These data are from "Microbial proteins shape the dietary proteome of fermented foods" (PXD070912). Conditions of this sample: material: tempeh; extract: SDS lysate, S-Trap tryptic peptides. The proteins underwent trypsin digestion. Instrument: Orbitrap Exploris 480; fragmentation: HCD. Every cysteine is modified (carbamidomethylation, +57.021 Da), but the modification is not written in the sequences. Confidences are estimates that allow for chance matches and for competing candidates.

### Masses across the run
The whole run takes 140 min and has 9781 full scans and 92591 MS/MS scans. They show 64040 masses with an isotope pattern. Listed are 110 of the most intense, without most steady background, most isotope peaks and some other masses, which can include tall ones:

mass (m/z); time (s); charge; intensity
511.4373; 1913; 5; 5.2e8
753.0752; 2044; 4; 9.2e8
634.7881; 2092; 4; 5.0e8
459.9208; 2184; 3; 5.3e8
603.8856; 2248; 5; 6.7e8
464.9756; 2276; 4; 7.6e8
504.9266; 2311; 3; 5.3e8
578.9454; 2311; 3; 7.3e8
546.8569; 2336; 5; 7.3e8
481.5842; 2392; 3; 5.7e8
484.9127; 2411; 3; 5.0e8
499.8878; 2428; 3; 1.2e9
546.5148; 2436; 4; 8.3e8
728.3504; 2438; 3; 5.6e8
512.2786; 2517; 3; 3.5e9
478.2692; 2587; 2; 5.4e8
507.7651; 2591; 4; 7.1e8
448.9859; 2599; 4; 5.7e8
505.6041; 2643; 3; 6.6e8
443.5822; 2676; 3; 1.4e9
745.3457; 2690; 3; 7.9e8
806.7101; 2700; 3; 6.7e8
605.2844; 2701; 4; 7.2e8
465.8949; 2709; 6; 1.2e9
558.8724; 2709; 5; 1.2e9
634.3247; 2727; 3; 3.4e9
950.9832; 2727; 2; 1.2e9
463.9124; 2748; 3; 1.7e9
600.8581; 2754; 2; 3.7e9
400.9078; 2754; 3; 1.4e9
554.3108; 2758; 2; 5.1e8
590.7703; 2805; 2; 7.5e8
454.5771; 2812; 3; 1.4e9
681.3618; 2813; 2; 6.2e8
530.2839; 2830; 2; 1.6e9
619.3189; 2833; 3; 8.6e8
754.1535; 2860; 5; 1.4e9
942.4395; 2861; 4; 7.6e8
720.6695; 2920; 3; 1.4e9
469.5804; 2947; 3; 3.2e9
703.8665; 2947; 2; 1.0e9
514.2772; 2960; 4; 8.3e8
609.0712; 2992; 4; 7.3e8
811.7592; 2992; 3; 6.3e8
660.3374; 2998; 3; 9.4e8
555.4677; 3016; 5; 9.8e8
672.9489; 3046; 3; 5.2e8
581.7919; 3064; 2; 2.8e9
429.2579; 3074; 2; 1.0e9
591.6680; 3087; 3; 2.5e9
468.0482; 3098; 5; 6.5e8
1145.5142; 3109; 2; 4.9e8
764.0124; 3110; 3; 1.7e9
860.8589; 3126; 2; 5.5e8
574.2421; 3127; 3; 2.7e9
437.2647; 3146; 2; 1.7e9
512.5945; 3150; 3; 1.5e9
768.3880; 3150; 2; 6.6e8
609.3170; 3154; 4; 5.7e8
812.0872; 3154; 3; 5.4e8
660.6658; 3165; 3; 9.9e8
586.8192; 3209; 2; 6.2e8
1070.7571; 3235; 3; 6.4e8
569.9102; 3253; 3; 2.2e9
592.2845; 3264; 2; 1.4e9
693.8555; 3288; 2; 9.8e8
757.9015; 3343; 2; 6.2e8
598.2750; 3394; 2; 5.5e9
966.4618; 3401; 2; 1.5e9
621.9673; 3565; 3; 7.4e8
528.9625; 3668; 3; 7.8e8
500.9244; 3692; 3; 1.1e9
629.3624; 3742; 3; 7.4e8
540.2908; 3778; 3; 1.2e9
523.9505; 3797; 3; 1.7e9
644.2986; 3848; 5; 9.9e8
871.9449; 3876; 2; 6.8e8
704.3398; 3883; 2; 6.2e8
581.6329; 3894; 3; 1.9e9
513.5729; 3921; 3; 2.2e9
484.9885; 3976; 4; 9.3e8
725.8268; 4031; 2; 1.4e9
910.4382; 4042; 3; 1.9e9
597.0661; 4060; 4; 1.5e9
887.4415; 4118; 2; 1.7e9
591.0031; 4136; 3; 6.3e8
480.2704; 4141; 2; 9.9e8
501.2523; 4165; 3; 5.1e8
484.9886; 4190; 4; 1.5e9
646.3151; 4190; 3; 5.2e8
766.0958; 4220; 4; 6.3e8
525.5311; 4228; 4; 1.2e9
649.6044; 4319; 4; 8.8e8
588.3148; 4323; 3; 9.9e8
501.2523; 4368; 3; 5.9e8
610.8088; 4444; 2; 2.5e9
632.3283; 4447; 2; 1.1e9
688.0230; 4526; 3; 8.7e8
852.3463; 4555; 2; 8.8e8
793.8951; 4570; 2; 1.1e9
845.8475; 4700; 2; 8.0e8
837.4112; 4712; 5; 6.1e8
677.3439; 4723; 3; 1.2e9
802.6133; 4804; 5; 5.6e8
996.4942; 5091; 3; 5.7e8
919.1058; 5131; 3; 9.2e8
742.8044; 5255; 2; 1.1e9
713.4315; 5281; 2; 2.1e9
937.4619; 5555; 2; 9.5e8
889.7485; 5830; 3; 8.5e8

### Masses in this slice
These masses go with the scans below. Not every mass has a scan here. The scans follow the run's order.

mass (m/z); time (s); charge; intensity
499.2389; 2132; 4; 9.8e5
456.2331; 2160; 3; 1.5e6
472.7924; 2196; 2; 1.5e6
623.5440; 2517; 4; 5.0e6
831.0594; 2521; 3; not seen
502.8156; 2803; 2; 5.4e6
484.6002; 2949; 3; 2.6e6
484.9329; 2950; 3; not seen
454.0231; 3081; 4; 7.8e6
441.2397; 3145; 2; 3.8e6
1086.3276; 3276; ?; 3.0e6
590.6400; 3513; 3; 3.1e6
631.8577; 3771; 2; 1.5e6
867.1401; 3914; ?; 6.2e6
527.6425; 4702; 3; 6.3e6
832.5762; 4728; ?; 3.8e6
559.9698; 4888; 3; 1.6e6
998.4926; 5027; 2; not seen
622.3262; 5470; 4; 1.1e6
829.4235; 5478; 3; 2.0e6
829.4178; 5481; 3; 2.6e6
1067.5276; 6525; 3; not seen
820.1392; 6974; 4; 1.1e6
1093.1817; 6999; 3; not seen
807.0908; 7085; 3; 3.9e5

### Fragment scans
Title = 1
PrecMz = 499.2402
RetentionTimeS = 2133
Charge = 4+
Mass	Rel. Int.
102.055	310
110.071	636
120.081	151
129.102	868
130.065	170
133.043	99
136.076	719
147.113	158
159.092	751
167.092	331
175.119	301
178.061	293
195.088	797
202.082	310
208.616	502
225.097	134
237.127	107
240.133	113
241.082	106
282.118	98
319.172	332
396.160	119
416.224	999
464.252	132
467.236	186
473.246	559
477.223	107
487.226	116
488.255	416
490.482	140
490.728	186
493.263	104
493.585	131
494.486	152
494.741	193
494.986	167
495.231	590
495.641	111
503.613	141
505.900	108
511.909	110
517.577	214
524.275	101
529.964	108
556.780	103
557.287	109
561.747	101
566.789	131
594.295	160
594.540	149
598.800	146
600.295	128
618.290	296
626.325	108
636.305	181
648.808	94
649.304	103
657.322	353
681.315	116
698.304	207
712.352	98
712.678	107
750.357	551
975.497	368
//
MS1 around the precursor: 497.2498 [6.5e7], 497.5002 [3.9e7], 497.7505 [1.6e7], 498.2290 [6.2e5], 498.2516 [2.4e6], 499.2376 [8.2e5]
Putative peptide: GHSNVWNSHPKNYGPGSR, 0.99
Peak annotations: 175.119 (y1), 319.172 (y3), 416.224 (y4), 208.616 (y4^2+), 473.246 (y5), 237.127 (y5^2+), 636.305 (y6), 750.357 (y7), 975.497 (y9), 488.255 (y9^2+), 556.780 (y10^2+), 600.295 (y11^2+), 657.322 (y12^2+), 195.088 (b2), 282.118 (b3), 396.160 (b4), 495.231 (b5), 681.315 (b6), 618.290 (y6-18), 648.808 (y12-17^2+), 477.223 (b5-18), 167.092 (a2), 467.236 (a5), 494.741 (precursor-18^4+), 494.986 (precursor-17^4+), 202.082 (int SN), 225.097 (int HS), 487.226 (int SNVW), 110.071 (imm(H)), 136.076 (imm(Y)), 159.092 (imm(W)), 557.287 (y10^2+ 13C), 649.304 (y12-17^2+ 13C)

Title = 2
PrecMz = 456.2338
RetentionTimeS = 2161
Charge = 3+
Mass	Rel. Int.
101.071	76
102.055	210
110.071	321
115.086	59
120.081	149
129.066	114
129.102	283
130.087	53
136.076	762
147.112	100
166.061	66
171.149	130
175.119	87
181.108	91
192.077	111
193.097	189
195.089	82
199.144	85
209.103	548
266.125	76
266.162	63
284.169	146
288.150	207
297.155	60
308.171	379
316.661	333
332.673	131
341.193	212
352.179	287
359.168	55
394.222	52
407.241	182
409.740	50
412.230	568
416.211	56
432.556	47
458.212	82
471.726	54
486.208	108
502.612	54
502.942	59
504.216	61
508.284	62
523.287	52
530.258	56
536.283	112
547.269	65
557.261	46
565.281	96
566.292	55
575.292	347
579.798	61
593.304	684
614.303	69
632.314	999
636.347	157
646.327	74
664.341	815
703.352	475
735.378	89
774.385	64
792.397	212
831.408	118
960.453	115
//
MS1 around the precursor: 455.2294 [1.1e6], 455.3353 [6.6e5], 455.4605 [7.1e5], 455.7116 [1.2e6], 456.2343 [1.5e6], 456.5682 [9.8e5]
Putative peptide: AHVVEGAAGYAGHK, 0.99
Peak annotations: 147.112 (y1), 284.169 (y2), 341.193 (y3), 412.230 (y4), 575.292 (y5), 288.150 (y5^2+), 632.314 (y6), 316.661 (y6^2+), 703.352 (y7), 352.179 (y7^2+), 774.385 (y8), 831.408 (y9), 416.211 (y9^2+), 960.453 (y10), 579.798 (y12^2+), 432.556 (y13^3+), 209.103 (b2), 308.171 (b3), 407.241 (b4), 536.283 (b5), 593.304 (b6), 297.155 (b6^2+), 664.341 (b7), 332.673 (b7^2+), 735.378 (b8), 792.397 (b9), 129.102 (y1-18), 130.087 (y1-17), 266.162 (y2-18), 394.222 (y4-18), 471.726 (y10-18^2+), 646.327 (b7-18), 181.108 (a2), 508.284 (a5), 636.347 (a7), 101.071 (int GA-28), 129.066 (int GA), 171.149 (int VV-28), 195.089 (int GH), 199.144 (int VV), 266.125 (int AGH), 102.055 (imm(E)), 110.071 (imm(H)), 136.076 (imm(Y))

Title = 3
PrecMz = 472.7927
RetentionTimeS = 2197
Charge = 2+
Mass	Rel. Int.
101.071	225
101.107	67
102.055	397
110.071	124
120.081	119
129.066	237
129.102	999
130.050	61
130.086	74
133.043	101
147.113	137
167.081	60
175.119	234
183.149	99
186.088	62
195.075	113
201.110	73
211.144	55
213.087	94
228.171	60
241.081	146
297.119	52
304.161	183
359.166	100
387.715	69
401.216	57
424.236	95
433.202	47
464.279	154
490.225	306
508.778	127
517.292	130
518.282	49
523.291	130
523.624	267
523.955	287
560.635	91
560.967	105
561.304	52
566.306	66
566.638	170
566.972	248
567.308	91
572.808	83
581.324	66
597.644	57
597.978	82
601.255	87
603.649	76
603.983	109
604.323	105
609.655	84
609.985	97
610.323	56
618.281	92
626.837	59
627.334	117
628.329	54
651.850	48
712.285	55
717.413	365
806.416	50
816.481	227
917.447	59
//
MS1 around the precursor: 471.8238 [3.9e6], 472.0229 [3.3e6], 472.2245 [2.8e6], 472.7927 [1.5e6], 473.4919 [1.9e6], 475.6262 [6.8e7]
Putative peptide: KVLDLQTK, 0.80; KVSVGDIVK, 0.05
More than one sequence is compatible with the scan.
Peak annotations for the first candidate: 147.113 (y1), 717.413 (y6), 816.481 (y7), 228.171 (b2), 129.102 (y1-18), 130.086 (y1-17), 211.144 (b2-17), 101.107 (a1), 464.279 (precursor-17^2+), 101.071 (imm(Q))

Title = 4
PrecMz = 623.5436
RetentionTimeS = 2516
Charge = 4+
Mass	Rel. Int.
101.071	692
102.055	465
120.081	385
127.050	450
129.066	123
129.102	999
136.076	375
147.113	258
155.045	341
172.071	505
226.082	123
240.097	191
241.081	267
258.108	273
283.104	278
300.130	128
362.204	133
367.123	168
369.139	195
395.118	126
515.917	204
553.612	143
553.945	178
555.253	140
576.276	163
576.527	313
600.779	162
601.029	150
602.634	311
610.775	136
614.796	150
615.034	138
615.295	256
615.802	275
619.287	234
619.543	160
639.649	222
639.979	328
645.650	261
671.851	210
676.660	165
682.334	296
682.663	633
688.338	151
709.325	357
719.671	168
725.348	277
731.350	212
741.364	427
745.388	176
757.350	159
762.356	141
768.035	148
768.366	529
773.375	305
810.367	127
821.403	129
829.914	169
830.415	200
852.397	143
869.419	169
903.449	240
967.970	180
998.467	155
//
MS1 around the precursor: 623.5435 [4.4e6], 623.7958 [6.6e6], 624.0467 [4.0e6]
Putative peptide: GNQEQEFLKYQQEQGGHQSQK, 0.99
Peak annotations: 147.113 (y1), 362.204 (y3), 741.364 (y7), 869.419 (y8), 998.467 (y9), 709.325 (y12^2+), 773.375 (y13^2+), 515.917 (y13^3+), 829.914 (y14^2+), 553.612 (y14^3+), 903.449 (y15^2+), 602.634 (y15^3+), 967.970 (y16^2+), 645.650 (y16^3+), 688.338 (y17^3+), 731.350 (y18^3+), 172.071 (b2), 300.130 (b3), 129.102 (y1-18), 852.397 (y8-17), 555.253 (y10-17^2+), 821.403 (y14-17^2+), 155.045 (b2-17), 283.104 (b3-17), 101.071 (imm(Q)), 102.055 (imm(E)), 120.081 (imm(F)), 136.076 (imm(Y)), 553.945 (y14^3+ 13C), 830.415 (y14^2+ 13C)

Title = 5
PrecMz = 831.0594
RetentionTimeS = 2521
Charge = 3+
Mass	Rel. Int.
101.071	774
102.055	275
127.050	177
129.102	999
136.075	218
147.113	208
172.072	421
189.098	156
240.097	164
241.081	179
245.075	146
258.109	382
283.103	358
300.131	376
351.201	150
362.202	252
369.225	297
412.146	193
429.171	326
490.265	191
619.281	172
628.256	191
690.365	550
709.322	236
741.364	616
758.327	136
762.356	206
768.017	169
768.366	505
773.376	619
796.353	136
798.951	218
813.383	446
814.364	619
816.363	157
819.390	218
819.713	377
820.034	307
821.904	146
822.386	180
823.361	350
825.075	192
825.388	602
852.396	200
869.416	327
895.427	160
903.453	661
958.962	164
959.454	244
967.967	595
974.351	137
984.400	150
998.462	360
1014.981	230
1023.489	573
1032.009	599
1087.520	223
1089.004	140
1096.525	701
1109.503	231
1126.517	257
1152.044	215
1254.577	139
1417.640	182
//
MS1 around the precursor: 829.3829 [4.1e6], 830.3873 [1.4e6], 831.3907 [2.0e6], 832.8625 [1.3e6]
Same neutral mass as scan 4, at another charge and at about the same time. Recurring here: that scan's y3, y7, y8, y9, y12^2+, y13^2+, y15^2+ and y16^2+.
Putative peptide: GNQEQEFLKYQQEQGGHQSQK, 0.99
Peak annotations: 147.113 (y1), 362.202 (y3), 490.265 (y4), 741.364 (y7), 869.416 (y8), 998.462 (y9), 1126.517 (y10), 1254.577 (y11), 1417.640 (y12), 709.322 (y12^2+), 773.376 (y13^2+), 903.453 (y15^2+), 967.967 (y16^2+), 1032.009 (y17^2+), 1096.525 (y18^2+), 172.072 (b2), 300.131 (b3), 429.171 (b4), 129.102 (y1-18), 852.396 (y8-17), 1109.503 (y10-17), 619.281 (y11-17^2+), 958.962 (y16-18^2+), 959.454 (y16-17^2+), 1023.489 (y17-17^2+), 1087.520 (y18-18^2+), 1152.044 (y19-17^2+), 283.103 (b3-17), 412.146 (b4-17), 895.427 (b15-18^2+), 825.388 (precursor-17^3+), 240.097 (int QE-18), 258.109 (int QE), 101.071 (imm(Q)), 102.055 (imm(E)), 136.075 (imm(Y))

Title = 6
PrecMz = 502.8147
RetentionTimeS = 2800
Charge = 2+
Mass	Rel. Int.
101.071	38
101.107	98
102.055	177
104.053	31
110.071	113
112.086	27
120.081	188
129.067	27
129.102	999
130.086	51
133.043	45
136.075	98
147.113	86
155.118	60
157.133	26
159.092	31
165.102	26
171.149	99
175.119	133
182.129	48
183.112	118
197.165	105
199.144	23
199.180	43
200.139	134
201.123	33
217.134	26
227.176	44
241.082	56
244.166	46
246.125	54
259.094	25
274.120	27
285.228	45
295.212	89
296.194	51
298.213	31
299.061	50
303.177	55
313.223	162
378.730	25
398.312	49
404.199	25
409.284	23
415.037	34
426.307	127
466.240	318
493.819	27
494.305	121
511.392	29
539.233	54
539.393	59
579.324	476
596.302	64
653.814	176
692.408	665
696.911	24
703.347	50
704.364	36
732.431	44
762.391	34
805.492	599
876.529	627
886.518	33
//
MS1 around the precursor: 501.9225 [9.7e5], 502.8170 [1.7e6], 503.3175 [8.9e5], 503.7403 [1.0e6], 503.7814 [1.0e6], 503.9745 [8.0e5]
Putative peptide: KALLAYGLR, 0.98
Peak annotations: 175.119 (y1), 579.324 (y5), 692.408 (y6), 805.492 (y7), 876.529 (y8), 200.139 (b2), 313.223 (b3), 426.307 (b4), 182.129 (b2-18), 183.112 (b2-17), 295.212 (b3-18), 296.194 (b3-17), 409.284 (b4-17), 101.107 (a1), 285.228 (a3), 398.312 (a4), 494.305 (precursor-17^2+), 199.180 (int LL-28), 227.176 (int LL), 298.213 (int ALL), 112.086 (imm(R-17)), 136.075 (imm(Y))

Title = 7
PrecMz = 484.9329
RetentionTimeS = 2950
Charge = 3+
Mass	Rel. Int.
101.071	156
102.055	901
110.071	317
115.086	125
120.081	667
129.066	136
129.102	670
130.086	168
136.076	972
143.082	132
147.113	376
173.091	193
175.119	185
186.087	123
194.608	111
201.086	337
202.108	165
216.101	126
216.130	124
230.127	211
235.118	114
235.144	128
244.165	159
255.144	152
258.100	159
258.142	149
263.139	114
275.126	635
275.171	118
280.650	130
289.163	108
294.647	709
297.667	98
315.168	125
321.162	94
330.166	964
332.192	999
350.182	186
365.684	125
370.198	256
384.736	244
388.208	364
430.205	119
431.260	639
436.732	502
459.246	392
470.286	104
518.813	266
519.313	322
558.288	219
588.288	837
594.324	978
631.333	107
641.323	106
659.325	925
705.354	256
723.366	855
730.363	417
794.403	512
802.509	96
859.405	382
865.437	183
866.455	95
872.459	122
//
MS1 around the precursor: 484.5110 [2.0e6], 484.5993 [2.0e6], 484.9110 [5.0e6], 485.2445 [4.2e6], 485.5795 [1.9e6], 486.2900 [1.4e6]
Putative peptide: TNAEPHVQLLTTK as its M+1 isotope, 0.75
Peak annotations: 147.113 (y1), 802.509 (y7), 470.286 (y8^2+), 518.813 (y9^2+), 216.101 (b2), 129.102 (y1-18), 130.086 (y1-17), 859.405 (b8-18), 430.205 (b8-18^2+), 101.071 (imm(Q)), 102.055 (imm(E)), 110.071 (imm(H)), 519.313 (y9^2+ 13C)

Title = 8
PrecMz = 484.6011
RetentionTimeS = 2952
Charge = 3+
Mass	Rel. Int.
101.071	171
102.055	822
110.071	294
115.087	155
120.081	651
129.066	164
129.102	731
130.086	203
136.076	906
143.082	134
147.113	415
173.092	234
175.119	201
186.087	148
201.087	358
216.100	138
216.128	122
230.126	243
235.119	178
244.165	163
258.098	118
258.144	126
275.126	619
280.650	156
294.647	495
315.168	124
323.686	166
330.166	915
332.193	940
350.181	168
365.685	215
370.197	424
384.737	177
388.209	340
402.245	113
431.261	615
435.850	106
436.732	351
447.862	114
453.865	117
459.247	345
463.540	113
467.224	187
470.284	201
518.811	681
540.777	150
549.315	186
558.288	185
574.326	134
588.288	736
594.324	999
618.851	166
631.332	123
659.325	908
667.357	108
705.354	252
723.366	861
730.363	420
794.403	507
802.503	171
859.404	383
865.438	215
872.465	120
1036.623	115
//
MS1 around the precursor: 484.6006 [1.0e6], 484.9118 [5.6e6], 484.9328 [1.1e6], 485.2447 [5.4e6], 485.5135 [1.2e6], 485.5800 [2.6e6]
Putative peptide: TNAEPHVQLLTTK, 0.90
Peak annotations: 147.113 (y1), 802.503 (y7), 470.284 (y8^2+), 1036.623 (y9), 518.811 (y9^2+), 618.851 (y11^2+), 216.100 (b2), 129.102 (y1-18), 130.086 (y1-17), 574.326 (y10-18^2+), 667.357 (y12-17^2+), 859.404 (b8-18), 101.071 (imm(Q)), 102.055 (imm(E)), 110.071 (imm(H))
Likely interfering peptide: HHLAEAAEYVGQK, 3+, precursor 484.91. Ions: 275.126 (b2), 332.193 (y3), 388.209 (b3), 431.261 (y4), 459.247 (b4), 588.288 (b5), 594.324 (y5), 659.325 (b6), 723.366 (y6), 730.363 (b7), 794.403 (y7), 865.438 (y8)

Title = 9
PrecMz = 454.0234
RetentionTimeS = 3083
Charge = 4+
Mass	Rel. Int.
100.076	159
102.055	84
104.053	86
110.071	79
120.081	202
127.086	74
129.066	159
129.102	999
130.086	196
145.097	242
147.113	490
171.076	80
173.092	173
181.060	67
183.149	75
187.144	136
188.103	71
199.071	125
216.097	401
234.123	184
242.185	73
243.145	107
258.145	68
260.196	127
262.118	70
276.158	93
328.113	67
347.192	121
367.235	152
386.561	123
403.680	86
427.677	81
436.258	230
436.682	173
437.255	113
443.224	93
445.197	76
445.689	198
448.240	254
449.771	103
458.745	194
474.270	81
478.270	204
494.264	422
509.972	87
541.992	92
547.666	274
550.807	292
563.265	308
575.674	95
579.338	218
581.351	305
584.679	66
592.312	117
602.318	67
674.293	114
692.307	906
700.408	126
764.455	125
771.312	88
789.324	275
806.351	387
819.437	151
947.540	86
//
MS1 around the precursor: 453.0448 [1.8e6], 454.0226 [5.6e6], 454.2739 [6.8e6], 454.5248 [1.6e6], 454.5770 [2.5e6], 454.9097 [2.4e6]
Putative peptide: ATLKKNPLKNLNSMLK, 0.99
Peak annotations: 147.113 (y1), 260.196 (y2), 478.270 (y4), 592.312 (y5), 819.437 (y7), 947.540 (y8), 474.270 (y8^2+), 579.338 (y10^2+), 386.561 (y10^3+), 700.408 (y12^2+), 764.455 (y13^2+), 509.972 (y13^3+), 547.666 (y14^3+), 581.351 (y15^3+), 173.092 (b2), 129.102 (y1-18), 130.086 (y1-17), 242.185 (y2-18), 145.097 (a2), 449.771 (precursor-17^4+), 104.053 (imm(M))

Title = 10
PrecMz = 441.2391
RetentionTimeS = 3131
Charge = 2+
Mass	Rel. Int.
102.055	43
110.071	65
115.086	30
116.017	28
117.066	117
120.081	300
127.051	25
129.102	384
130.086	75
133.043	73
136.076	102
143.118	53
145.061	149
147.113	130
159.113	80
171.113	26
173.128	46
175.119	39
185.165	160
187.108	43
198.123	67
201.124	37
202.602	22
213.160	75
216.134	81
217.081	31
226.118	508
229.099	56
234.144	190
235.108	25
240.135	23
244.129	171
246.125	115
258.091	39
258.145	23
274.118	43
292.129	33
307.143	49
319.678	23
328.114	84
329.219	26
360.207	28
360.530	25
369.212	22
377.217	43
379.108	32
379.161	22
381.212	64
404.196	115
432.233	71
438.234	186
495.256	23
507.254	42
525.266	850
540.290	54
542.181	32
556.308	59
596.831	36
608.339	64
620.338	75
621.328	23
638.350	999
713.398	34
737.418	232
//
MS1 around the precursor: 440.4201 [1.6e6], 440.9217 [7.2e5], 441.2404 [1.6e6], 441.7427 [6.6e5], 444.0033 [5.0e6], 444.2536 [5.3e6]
Putative peptide: GSVLSGFSK, 0.99
Peak annotations: 147.113 (y1), 234.144 (y2), 381.212 (y3), 438.234 (y4), 525.266 (y5), 638.350 (y6), 319.678 (y6^2+), 737.418 (y7), 369.212 (y7^2+), 145.061 (b2), 244.129 (b3), 129.102 (y1-18), 130.086 (y1-17), 507.254 (y5-18), 620.338 (y6-18), 621.328 (y6-17), 360.207 (y7-18^2+), 127.051 (b2-18), 226.118 (b3-18), 117.066 (a2), 216.134 (a3), 432.233 (precursor-18^2+), 159.113 (int SV-28), 173.128 (int LS-28), 185.165 (int VL-28), 187.108 (int SV), 201.124 (int LS), 213.160 (int VL), 235.108 (int FS), 240.135 (int LSG-18), 258.145 (int LSG), 274.118 (int SGF-18), 292.129 (int SGF), 379.161 (int SGFS), 120.081 (imm(F))

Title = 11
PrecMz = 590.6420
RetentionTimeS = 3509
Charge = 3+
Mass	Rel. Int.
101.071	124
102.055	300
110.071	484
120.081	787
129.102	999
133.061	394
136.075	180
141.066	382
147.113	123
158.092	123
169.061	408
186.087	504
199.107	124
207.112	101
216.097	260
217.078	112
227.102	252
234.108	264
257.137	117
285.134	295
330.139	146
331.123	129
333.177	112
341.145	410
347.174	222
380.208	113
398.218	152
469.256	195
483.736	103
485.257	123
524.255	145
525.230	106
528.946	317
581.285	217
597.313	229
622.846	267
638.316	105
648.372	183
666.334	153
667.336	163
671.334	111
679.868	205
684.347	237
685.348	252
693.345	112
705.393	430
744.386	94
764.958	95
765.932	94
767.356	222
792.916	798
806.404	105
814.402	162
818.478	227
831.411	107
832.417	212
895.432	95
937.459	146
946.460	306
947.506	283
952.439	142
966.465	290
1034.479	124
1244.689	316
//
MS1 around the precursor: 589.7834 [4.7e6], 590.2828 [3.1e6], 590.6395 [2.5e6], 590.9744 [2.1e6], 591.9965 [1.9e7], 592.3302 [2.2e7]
Putative peptide: ANPENPSIELGPEFKK, 0.99
Peak annotations: 147.113 (y1), 648.372 (y5), 705.393 (y6), 818.478 (y7), 1244.689 (y11), 622.846 (y11^2+), 679.868 (y12^2+), 744.386 (y13^2+), 792.916 (y14^2+), 528.946 (y14^3+), 186.087 (b2), 952.439 (b9), 129.102 (y1-18), 169.061 (b2-17), 158.092 (a2), 341.145 (int NPE), 525.230 (int PENPS), 638.316 (int PENPSI), 102.055 (imm(E)), 120.081 (imm(F))

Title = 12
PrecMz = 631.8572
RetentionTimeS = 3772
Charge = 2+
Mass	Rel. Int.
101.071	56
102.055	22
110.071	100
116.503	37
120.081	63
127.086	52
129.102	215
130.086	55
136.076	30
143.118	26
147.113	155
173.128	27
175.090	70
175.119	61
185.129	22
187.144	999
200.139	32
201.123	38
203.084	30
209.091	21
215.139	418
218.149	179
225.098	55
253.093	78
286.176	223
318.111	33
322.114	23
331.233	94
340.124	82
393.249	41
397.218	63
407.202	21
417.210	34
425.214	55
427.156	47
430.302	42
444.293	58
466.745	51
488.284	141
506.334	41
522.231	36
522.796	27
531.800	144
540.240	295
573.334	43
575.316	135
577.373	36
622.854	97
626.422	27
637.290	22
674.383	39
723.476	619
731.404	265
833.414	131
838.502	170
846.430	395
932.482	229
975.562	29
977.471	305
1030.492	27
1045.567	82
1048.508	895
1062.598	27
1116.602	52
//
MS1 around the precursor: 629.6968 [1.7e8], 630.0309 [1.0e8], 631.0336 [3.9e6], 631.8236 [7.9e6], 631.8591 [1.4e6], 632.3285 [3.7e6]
Putative peptide: LSSHDPPVVLAK, 0.99
Peak annotations: 147.113 (y1), 218.149 (y2), 331.233 (y3), 430.302 (y4), 626.422 (y6), 723.476 (y7), 838.502 (y8), 975.562 (y9), 488.284 (y9^2+), 1062.598 (y10), 531.800 (y10^2+), 575.316 (y11^2+), 201.123 (b2), 425.214 (b4), 540.240 (b5), 637.290 (b6), 833.414 (b8), 417.210 (b8^2+), 932.482 (b9), 466.745 (b9^2+), 1045.567 (b10), 1116.602 (b11), 129.102 (y1-18), 130.086 (y1-17), 200.139 (y2-18), 522.796 (y10-18^2+), 407.202 (b4-18), 522.231 (b5-18), 173.128 (a2), 397.218 (a4), 622.854 (precursor-18^2+), 322.114 (int SHD-18), 340.124 (int SHD), 393.249 (int PPVV), 427.156 (int SSHD), 506.334 (int PPVVL), 577.373 (int PPVVLA), 110.071 (imm(H))

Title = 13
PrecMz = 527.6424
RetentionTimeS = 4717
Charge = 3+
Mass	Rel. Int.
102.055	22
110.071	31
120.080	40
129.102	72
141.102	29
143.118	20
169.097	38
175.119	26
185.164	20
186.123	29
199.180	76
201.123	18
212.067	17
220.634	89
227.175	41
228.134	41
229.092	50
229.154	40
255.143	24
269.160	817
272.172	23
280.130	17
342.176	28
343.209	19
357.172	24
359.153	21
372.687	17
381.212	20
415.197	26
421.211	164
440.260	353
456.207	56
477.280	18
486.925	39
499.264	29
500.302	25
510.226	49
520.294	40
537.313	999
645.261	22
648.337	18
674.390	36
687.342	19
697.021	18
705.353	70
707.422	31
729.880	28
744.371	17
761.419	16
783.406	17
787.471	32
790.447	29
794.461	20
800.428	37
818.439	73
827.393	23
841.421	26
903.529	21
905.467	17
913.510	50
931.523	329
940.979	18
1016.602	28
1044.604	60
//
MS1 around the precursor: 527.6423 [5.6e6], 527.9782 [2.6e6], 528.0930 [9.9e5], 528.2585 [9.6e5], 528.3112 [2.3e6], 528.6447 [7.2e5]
Putative peptide: LLGKFDLSGIPPAPR, 0.99
Peak annotations: 175.119 (y1), 272.172 (y2), 343.209 (y3), 440.260 (y4), 220.634 (y4^2+), 537.313 (y5), 269.160 (y5^2+), 707.422 (y7), 227.175 (b2), 674.390 (b6), 787.471 (b7), 931.523 (b9), 1044.604 (b10), 255.143 (y2-17), 913.510 (b9-18), 199.180 (a2), 903.529 (a9), 141.102 (int PA-28), 169.097 (int PA), 186.123 (int GK), 201.123 (int LS), 120.080 (imm(F))

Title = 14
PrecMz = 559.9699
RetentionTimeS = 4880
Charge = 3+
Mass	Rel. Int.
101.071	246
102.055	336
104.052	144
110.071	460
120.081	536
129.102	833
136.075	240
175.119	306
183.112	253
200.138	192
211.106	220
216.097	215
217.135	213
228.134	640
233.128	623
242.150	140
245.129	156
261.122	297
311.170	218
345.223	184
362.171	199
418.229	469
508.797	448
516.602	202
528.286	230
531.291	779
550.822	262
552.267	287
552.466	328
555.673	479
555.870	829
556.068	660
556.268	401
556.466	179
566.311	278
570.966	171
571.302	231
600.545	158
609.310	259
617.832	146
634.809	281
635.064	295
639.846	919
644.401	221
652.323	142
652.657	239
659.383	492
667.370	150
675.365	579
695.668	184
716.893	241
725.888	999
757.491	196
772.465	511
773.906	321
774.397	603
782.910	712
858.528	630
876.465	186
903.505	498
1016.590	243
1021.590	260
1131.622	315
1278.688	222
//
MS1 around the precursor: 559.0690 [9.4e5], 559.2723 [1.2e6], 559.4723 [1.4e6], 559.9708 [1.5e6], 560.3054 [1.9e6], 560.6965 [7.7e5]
Putative peptide: INTAFDLMLKGEGIR, 0.99
Peak annotations: 175.119 (y1), 345.223 (y3), 531.291 (y5), 659.383 (y6), 772.465 (y7), 903.505 (y8), 1016.590 (y9), 508.797 (y9^2+), 1131.622 (y10), 566.311 (y10^2+), 1278.688 (y11), 639.846 (y11^2+), 675.365 (y12^2+), 725.888 (y13^2+), 782.910 (y14^2+), 228.134 (b2), 773.906 (y14-18^2+), 774.397 (y14-17^2+), 211.106 (b2-17), 311.170 (b3-18), 200.138 (a2), 216.097 (int NT), 217.135 (int LM-28), 245.129 (int LM), 102.055 (imm(E)), 104.052 (imm(M)), 120.081 (imm(F))

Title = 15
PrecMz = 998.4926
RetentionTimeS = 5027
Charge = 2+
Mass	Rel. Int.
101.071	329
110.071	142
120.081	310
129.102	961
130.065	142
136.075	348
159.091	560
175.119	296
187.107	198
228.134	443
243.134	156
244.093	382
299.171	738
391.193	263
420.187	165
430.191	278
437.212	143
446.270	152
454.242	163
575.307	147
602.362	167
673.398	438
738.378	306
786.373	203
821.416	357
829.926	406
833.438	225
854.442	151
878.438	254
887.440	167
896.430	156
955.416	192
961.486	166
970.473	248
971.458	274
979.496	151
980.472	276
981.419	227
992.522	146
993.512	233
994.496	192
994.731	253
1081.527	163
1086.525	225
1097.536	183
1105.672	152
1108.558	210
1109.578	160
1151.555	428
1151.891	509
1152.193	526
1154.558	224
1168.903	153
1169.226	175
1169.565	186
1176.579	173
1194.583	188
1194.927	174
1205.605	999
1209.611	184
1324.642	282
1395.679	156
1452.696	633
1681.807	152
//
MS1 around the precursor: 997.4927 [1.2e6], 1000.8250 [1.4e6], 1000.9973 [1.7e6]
Putative peptide: SVQDLGADTEQIYAITDR as its M+1 isotope, 0.99
Peak annotations: 175.119 (y1), 391.193 (y3), 575.307 (y5), 738.378 (y6), 1108.558 (y9), 1209.611 (y10), 1324.642 (y11), 1395.679 (y12), 1452.696 (y13), 187.107 (b2), 430.191 (b4), 786.373 (b8), 833.438 (y7-18), 896.430 (y16-17^2+), 244.093 (int GAD), 101.071 (imm(Q)), 136.075 (imm(Y))

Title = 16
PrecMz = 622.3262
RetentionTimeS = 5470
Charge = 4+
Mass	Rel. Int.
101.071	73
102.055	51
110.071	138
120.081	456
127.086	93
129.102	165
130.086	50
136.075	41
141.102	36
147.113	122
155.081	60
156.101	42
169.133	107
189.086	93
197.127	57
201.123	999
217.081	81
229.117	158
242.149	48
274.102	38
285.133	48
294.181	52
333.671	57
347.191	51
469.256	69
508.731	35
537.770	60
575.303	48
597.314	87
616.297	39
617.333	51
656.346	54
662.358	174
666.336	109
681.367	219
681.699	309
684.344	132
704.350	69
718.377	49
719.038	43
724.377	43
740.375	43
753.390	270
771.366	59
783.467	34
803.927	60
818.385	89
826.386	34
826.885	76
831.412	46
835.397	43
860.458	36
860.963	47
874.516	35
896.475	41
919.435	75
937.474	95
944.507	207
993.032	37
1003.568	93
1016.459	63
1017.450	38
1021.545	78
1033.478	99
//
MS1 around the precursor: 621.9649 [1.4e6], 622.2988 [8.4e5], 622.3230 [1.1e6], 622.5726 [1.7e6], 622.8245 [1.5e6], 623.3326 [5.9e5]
Putative peptide: DISEGPPAIKLSGFHGTELGWFK, 0.90
Peak annotations: 147.113 (y1), 294.181 (y2), 937.474 (y8), 537.770 (y9^2+), 860.458 (y15^2+), 944.507 (y17^2+), 993.032 (y18^2+), 662.358 (y18^3+), 1021.545 (y19^2+), 681.367 (y19^3+), 724.377 (y20^3+), 753.390 (y21^3+), 229.117 (b2), 129.102 (y1-18), 130.086 (y1-17), 201.123 (a2), 127.086 (int GP-28), 155.081 (int GP), 189.086 (int SE-28), 217.081 (int SE), 274.102 (int SEG), 102.055 (imm(E)), 110.071 (imm(H)), 120.081 (imm(F)), 681.699 (y19^3+ 13C), 860.963 (y15^2+ 13C)
Likely interfering peptide: HFLAQSFNTNEDIAEK, 3+, precursor 621.96. Ions: 285.133 (b2), 347.191 (y3), 469.256 (b4), 575.303 (y5), 597.314 (b5), 684.344 (b6), 818.385 (y7), 831.412 (b7), 919.435 (y8), 1033.478 (y9)

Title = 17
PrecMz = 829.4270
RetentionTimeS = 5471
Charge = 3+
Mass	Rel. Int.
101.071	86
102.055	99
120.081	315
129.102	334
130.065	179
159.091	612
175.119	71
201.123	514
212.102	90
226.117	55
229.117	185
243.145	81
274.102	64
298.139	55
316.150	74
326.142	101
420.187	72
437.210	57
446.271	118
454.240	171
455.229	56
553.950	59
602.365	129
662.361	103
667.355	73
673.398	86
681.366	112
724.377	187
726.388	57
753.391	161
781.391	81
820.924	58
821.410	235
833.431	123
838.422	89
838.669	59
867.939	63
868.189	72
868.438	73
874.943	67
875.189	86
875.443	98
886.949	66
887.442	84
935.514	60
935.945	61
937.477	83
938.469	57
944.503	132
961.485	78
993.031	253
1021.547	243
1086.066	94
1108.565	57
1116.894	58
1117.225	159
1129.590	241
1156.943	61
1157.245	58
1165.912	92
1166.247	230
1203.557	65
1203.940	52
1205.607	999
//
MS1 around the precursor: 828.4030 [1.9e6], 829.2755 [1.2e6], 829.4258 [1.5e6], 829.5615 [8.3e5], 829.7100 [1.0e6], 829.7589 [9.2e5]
The same neutral mass as scan 16, in a different charge state and at about the same time. Shared peaks include scan 16's b2, y8, y17^2+, y18^2+, y19^2+, y20^3+ and y21^3+.
Putative peptide: DISEGPPAIKLSGFHGTELGWFK, 0.90
Peak annotations: 937.477 (y8), 944.503 (y17^2+), 993.031 (y18^2+), 1021.547 (y19^2+), 1086.066 (y20^2+), 724.377 (y20^3+), 1129.590 (y21^2+), 753.391 (y21^3+), 229.117 (b2), 316.150 (b3), 129.102 (y1-18), 935.514 (y17-18^2+), 298.139 (b3-18), 201.123 (a2), 274.102 (int SEG), 102.055 (imm(E)), 120.081 (imm(F)), 159.091 (imm(W))

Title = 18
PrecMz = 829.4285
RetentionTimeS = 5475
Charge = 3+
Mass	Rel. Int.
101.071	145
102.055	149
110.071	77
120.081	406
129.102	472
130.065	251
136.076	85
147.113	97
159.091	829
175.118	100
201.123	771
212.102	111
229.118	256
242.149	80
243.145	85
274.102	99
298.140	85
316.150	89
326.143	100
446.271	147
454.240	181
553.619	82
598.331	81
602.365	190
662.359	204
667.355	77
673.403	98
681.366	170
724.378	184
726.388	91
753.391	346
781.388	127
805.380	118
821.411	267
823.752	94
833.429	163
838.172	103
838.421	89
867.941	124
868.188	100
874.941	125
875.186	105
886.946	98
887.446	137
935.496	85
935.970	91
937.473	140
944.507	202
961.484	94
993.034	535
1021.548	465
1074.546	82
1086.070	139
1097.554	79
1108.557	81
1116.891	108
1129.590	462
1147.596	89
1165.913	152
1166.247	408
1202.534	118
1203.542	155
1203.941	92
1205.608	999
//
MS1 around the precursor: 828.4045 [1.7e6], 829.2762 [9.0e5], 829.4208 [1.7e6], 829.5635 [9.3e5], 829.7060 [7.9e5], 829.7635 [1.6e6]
Same precursor as scan 17 and at about the same time. Recurring here: that scan's y8, y17^2+, y18^2+, y19^2+, y20^2+, y20^3+, y21^2+ and y21^3+.
Putative peptide: DISEGPPAIKLSGFHGTELGWFK, 0.90
Peak annotations: 147.113 (y1), 937.473 (y8), 1074.546 (y9), 944.507 (y17^2+), 993.034 (y18^2+), 1021.548 (y19^2+), 1086.070 (y20^2+), 724.378 (y20^3+), 1129.590 (y21^2+), 753.391 (y21^3+), 229.118 (b2), 316.150 (b3), 129.102 (y1-18), 935.496 (y17-18^2+), 298.140 (b3-18), 201.123 (a2), 823.752 (precursor-17^3+), 274.102 (int SEG), 102.055 (imm(E)), 110.071 (imm(H)), 120.081 (imm(F)), 159.091 (imm(W))

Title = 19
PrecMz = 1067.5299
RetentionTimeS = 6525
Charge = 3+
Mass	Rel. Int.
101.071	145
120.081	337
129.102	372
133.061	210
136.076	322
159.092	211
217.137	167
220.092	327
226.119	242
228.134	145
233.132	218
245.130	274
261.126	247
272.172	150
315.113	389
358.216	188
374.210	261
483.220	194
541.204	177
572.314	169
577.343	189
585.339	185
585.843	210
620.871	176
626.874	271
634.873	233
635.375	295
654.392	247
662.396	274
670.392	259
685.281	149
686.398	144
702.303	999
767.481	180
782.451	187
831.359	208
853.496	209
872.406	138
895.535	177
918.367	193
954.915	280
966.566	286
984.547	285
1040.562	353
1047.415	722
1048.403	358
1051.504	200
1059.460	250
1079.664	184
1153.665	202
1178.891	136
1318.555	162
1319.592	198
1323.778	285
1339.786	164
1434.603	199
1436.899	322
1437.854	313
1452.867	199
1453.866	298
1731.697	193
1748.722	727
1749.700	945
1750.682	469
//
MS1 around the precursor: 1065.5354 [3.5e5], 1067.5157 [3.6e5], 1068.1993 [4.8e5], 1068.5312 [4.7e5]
Putative peptide: no peptide assigned

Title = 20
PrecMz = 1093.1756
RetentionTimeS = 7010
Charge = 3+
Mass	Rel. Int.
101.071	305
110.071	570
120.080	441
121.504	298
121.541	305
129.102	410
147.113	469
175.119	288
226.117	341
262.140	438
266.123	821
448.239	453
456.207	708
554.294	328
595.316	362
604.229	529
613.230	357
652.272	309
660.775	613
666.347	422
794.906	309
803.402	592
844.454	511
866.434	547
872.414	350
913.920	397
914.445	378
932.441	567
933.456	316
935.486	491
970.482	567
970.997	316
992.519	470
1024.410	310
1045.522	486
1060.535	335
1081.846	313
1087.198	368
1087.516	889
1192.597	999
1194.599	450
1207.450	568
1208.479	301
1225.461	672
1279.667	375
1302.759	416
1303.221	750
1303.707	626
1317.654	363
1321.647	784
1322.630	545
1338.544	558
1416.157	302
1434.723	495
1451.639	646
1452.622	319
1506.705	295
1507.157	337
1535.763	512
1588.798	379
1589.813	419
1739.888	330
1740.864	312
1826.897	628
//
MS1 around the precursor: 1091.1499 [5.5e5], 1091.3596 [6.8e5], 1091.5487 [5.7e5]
Putative peptide: HQQEEENEGGSILSGFTLEFLEHAFSVDK, 0.99
Peak annotations: 147.113 (y1), 262.140 (y2), 448.239 (y4), 595.316 (y5), 666.347 (y6), 803.402 (y7), 932.441 (y8), 1045.522 (y9), 1192.597 (y10), 1321.647 (y11), 1434.723 (y12), 1535.763 (y13), 1739.888 (y15), 1826.897 (y16), 970.482 (y17^2+), 1506.705 (y27^2+), 266.123 (b2), 652.272 (b5), 1024.410 (b8), 1225.461 (b11), 613.230 (b11^2+), 1338.544 (b12), 1451.639 (b13), 129.102 (y1-18), 914.445 (y8-18), 1207.450 (b11-18), 604.229 (b11-18^2+), 660.775 (b12-18^2+), 1087.198 (precursor-18^3+), 1087.516 (precursor-17^3+), 101.071 (imm(Q)), 110.071 (imm(H)), 120.080 (imm(F))

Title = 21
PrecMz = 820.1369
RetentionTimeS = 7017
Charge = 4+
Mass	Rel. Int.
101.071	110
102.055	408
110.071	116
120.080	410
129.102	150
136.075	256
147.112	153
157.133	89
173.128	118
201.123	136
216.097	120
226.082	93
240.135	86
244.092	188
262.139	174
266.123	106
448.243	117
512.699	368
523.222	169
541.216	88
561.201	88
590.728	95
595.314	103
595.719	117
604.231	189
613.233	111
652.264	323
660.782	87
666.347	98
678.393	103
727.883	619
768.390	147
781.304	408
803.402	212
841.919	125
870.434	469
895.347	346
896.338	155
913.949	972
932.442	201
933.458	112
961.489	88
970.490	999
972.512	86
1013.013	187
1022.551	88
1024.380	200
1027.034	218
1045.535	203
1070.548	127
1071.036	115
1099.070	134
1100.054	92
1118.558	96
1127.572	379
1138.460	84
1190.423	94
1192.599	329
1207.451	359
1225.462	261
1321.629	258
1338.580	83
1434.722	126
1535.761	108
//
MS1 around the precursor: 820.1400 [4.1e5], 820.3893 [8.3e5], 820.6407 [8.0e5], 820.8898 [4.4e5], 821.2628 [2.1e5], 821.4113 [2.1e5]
The same neutral mass as scan 20, in a different charge state and at about the same time. Recurring here: that scan's y7, y8, y9, y10, y11, y12, y13 and y17^2+.
Putative peptide: HQQEEENEGGSILSGFTLEFLEHAFSVDK, 0.99
Peak annotations: 147.112 (y1), 262.139 (y2), 448.243 (y4), 595.314 (y5), 666.347 (y6), 803.402 (y7), 932.442 (y8), 1045.535 (y9), 1192.599 (y10), 1321.629 (y11), 1434.722 (y12), 1535.761 (y13), 768.390 (y13^2+), 841.919 (y14^2+), 870.434 (y15^2+), 913.949 (y16^2+), 970.490 (y17^2+), 1027.034 (y18^2+), 1070.548 (y19^2+), 1099.070 (y20^2+), 1127.572 (y21^2+), 266.123 (b2), 523.222 (b4), 652.264 (b5), 781.304 (b6), 895.347 (b7), 1024.380 (b8), 512.699 (b8^2+), 541.216 (b9^2+), 1138.460 (b10), 1225.462 (b11), 613.233 (b11^2+), 1338.580 (b12), 129.102 (y1-18), 961.489 (y17-18^2+), 1118.558 (y21-18^2+), 561.201 (b10-17^2+), 1207.451 (b11-18), 604.231 (b11-18^2+), 660.782 (b12-18^2+), 173.128 (int SI-28), 201.123 (int SI), 216.097 (int EN-28), 226.082 (int EN-18), 244.092 (int EN), 101.071 (imm(Q)), 102.055 (imm(E)), 110.071 (imm(H)), 120.080 (imm(F))

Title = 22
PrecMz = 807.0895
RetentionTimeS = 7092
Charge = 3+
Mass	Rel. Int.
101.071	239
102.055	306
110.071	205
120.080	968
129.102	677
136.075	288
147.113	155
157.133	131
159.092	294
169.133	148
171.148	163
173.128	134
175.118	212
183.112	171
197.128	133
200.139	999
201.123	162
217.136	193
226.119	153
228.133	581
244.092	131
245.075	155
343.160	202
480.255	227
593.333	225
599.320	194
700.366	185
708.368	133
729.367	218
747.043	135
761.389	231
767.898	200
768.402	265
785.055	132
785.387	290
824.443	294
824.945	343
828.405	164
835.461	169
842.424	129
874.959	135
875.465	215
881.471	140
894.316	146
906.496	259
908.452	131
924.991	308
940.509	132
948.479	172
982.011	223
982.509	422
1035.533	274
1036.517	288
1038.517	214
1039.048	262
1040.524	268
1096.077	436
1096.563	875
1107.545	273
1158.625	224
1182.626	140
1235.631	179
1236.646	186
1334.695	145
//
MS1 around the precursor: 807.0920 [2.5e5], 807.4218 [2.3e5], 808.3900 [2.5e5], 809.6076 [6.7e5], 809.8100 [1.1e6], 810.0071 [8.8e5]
Putative peptide: VVPVASMLTPNQFEAELLTGFR, 0.90
Peak annotations: 175.118 (y1), 480.255 (y4), 593.333 (y5), 835.461 (y7), 906.496 (y8), 1035.533 (y9), 1182.626 (y10), 761.389 (y13^2+), 171.148 (a2), 101.071 (imm(Q)), 102.055 (imm(E)), 120.080 (imm(F))

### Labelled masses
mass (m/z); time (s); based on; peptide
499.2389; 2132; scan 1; GHSNVWNSHPKNYGPGSR
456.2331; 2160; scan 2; AHVVEGAAGYAGHK
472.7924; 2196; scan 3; KVLDLQTK (uncertain)
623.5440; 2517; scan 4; GNQEQEFLKYQQEQGGHQSQK
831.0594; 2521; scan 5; GNQEQEFLKYQQEQGGHQSQK
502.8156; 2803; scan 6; KALLAYGLR
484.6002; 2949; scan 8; TNAEPHVQLLTTK
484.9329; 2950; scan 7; TNAEPHVQLLTTK as its M+1 isotope (uncertain)
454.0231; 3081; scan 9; ATLKKNPLKNLNSMLK
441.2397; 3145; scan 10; GSVLSGFSK
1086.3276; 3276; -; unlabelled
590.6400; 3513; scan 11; ANPENPSIELGPEFKK
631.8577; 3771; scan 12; LSSHDPPVVLAK
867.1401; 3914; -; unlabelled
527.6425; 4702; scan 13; LLGKFDLSGIPPAPR
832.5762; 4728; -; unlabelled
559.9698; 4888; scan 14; INTAFDLMLKGEGIR
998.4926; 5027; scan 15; SVQDLGADTEQIYAITDR as its M+1 isotope
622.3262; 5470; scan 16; DISEGPPAIKLSGFHGTELGWFK
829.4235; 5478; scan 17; DISEGPPAIKLSGFHGTELGWFK
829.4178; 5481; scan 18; DISEGPPAIKLSGFHGTELGWFK
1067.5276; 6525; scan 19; unlabelled
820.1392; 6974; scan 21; HQQEEENEGGSILSGFTLEFLEHAFSVDK
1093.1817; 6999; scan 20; HQQEEENEGGSILSGFTLEFLEHAFSVDK
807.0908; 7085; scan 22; VVPVASMLTPNQFEAELLTGFR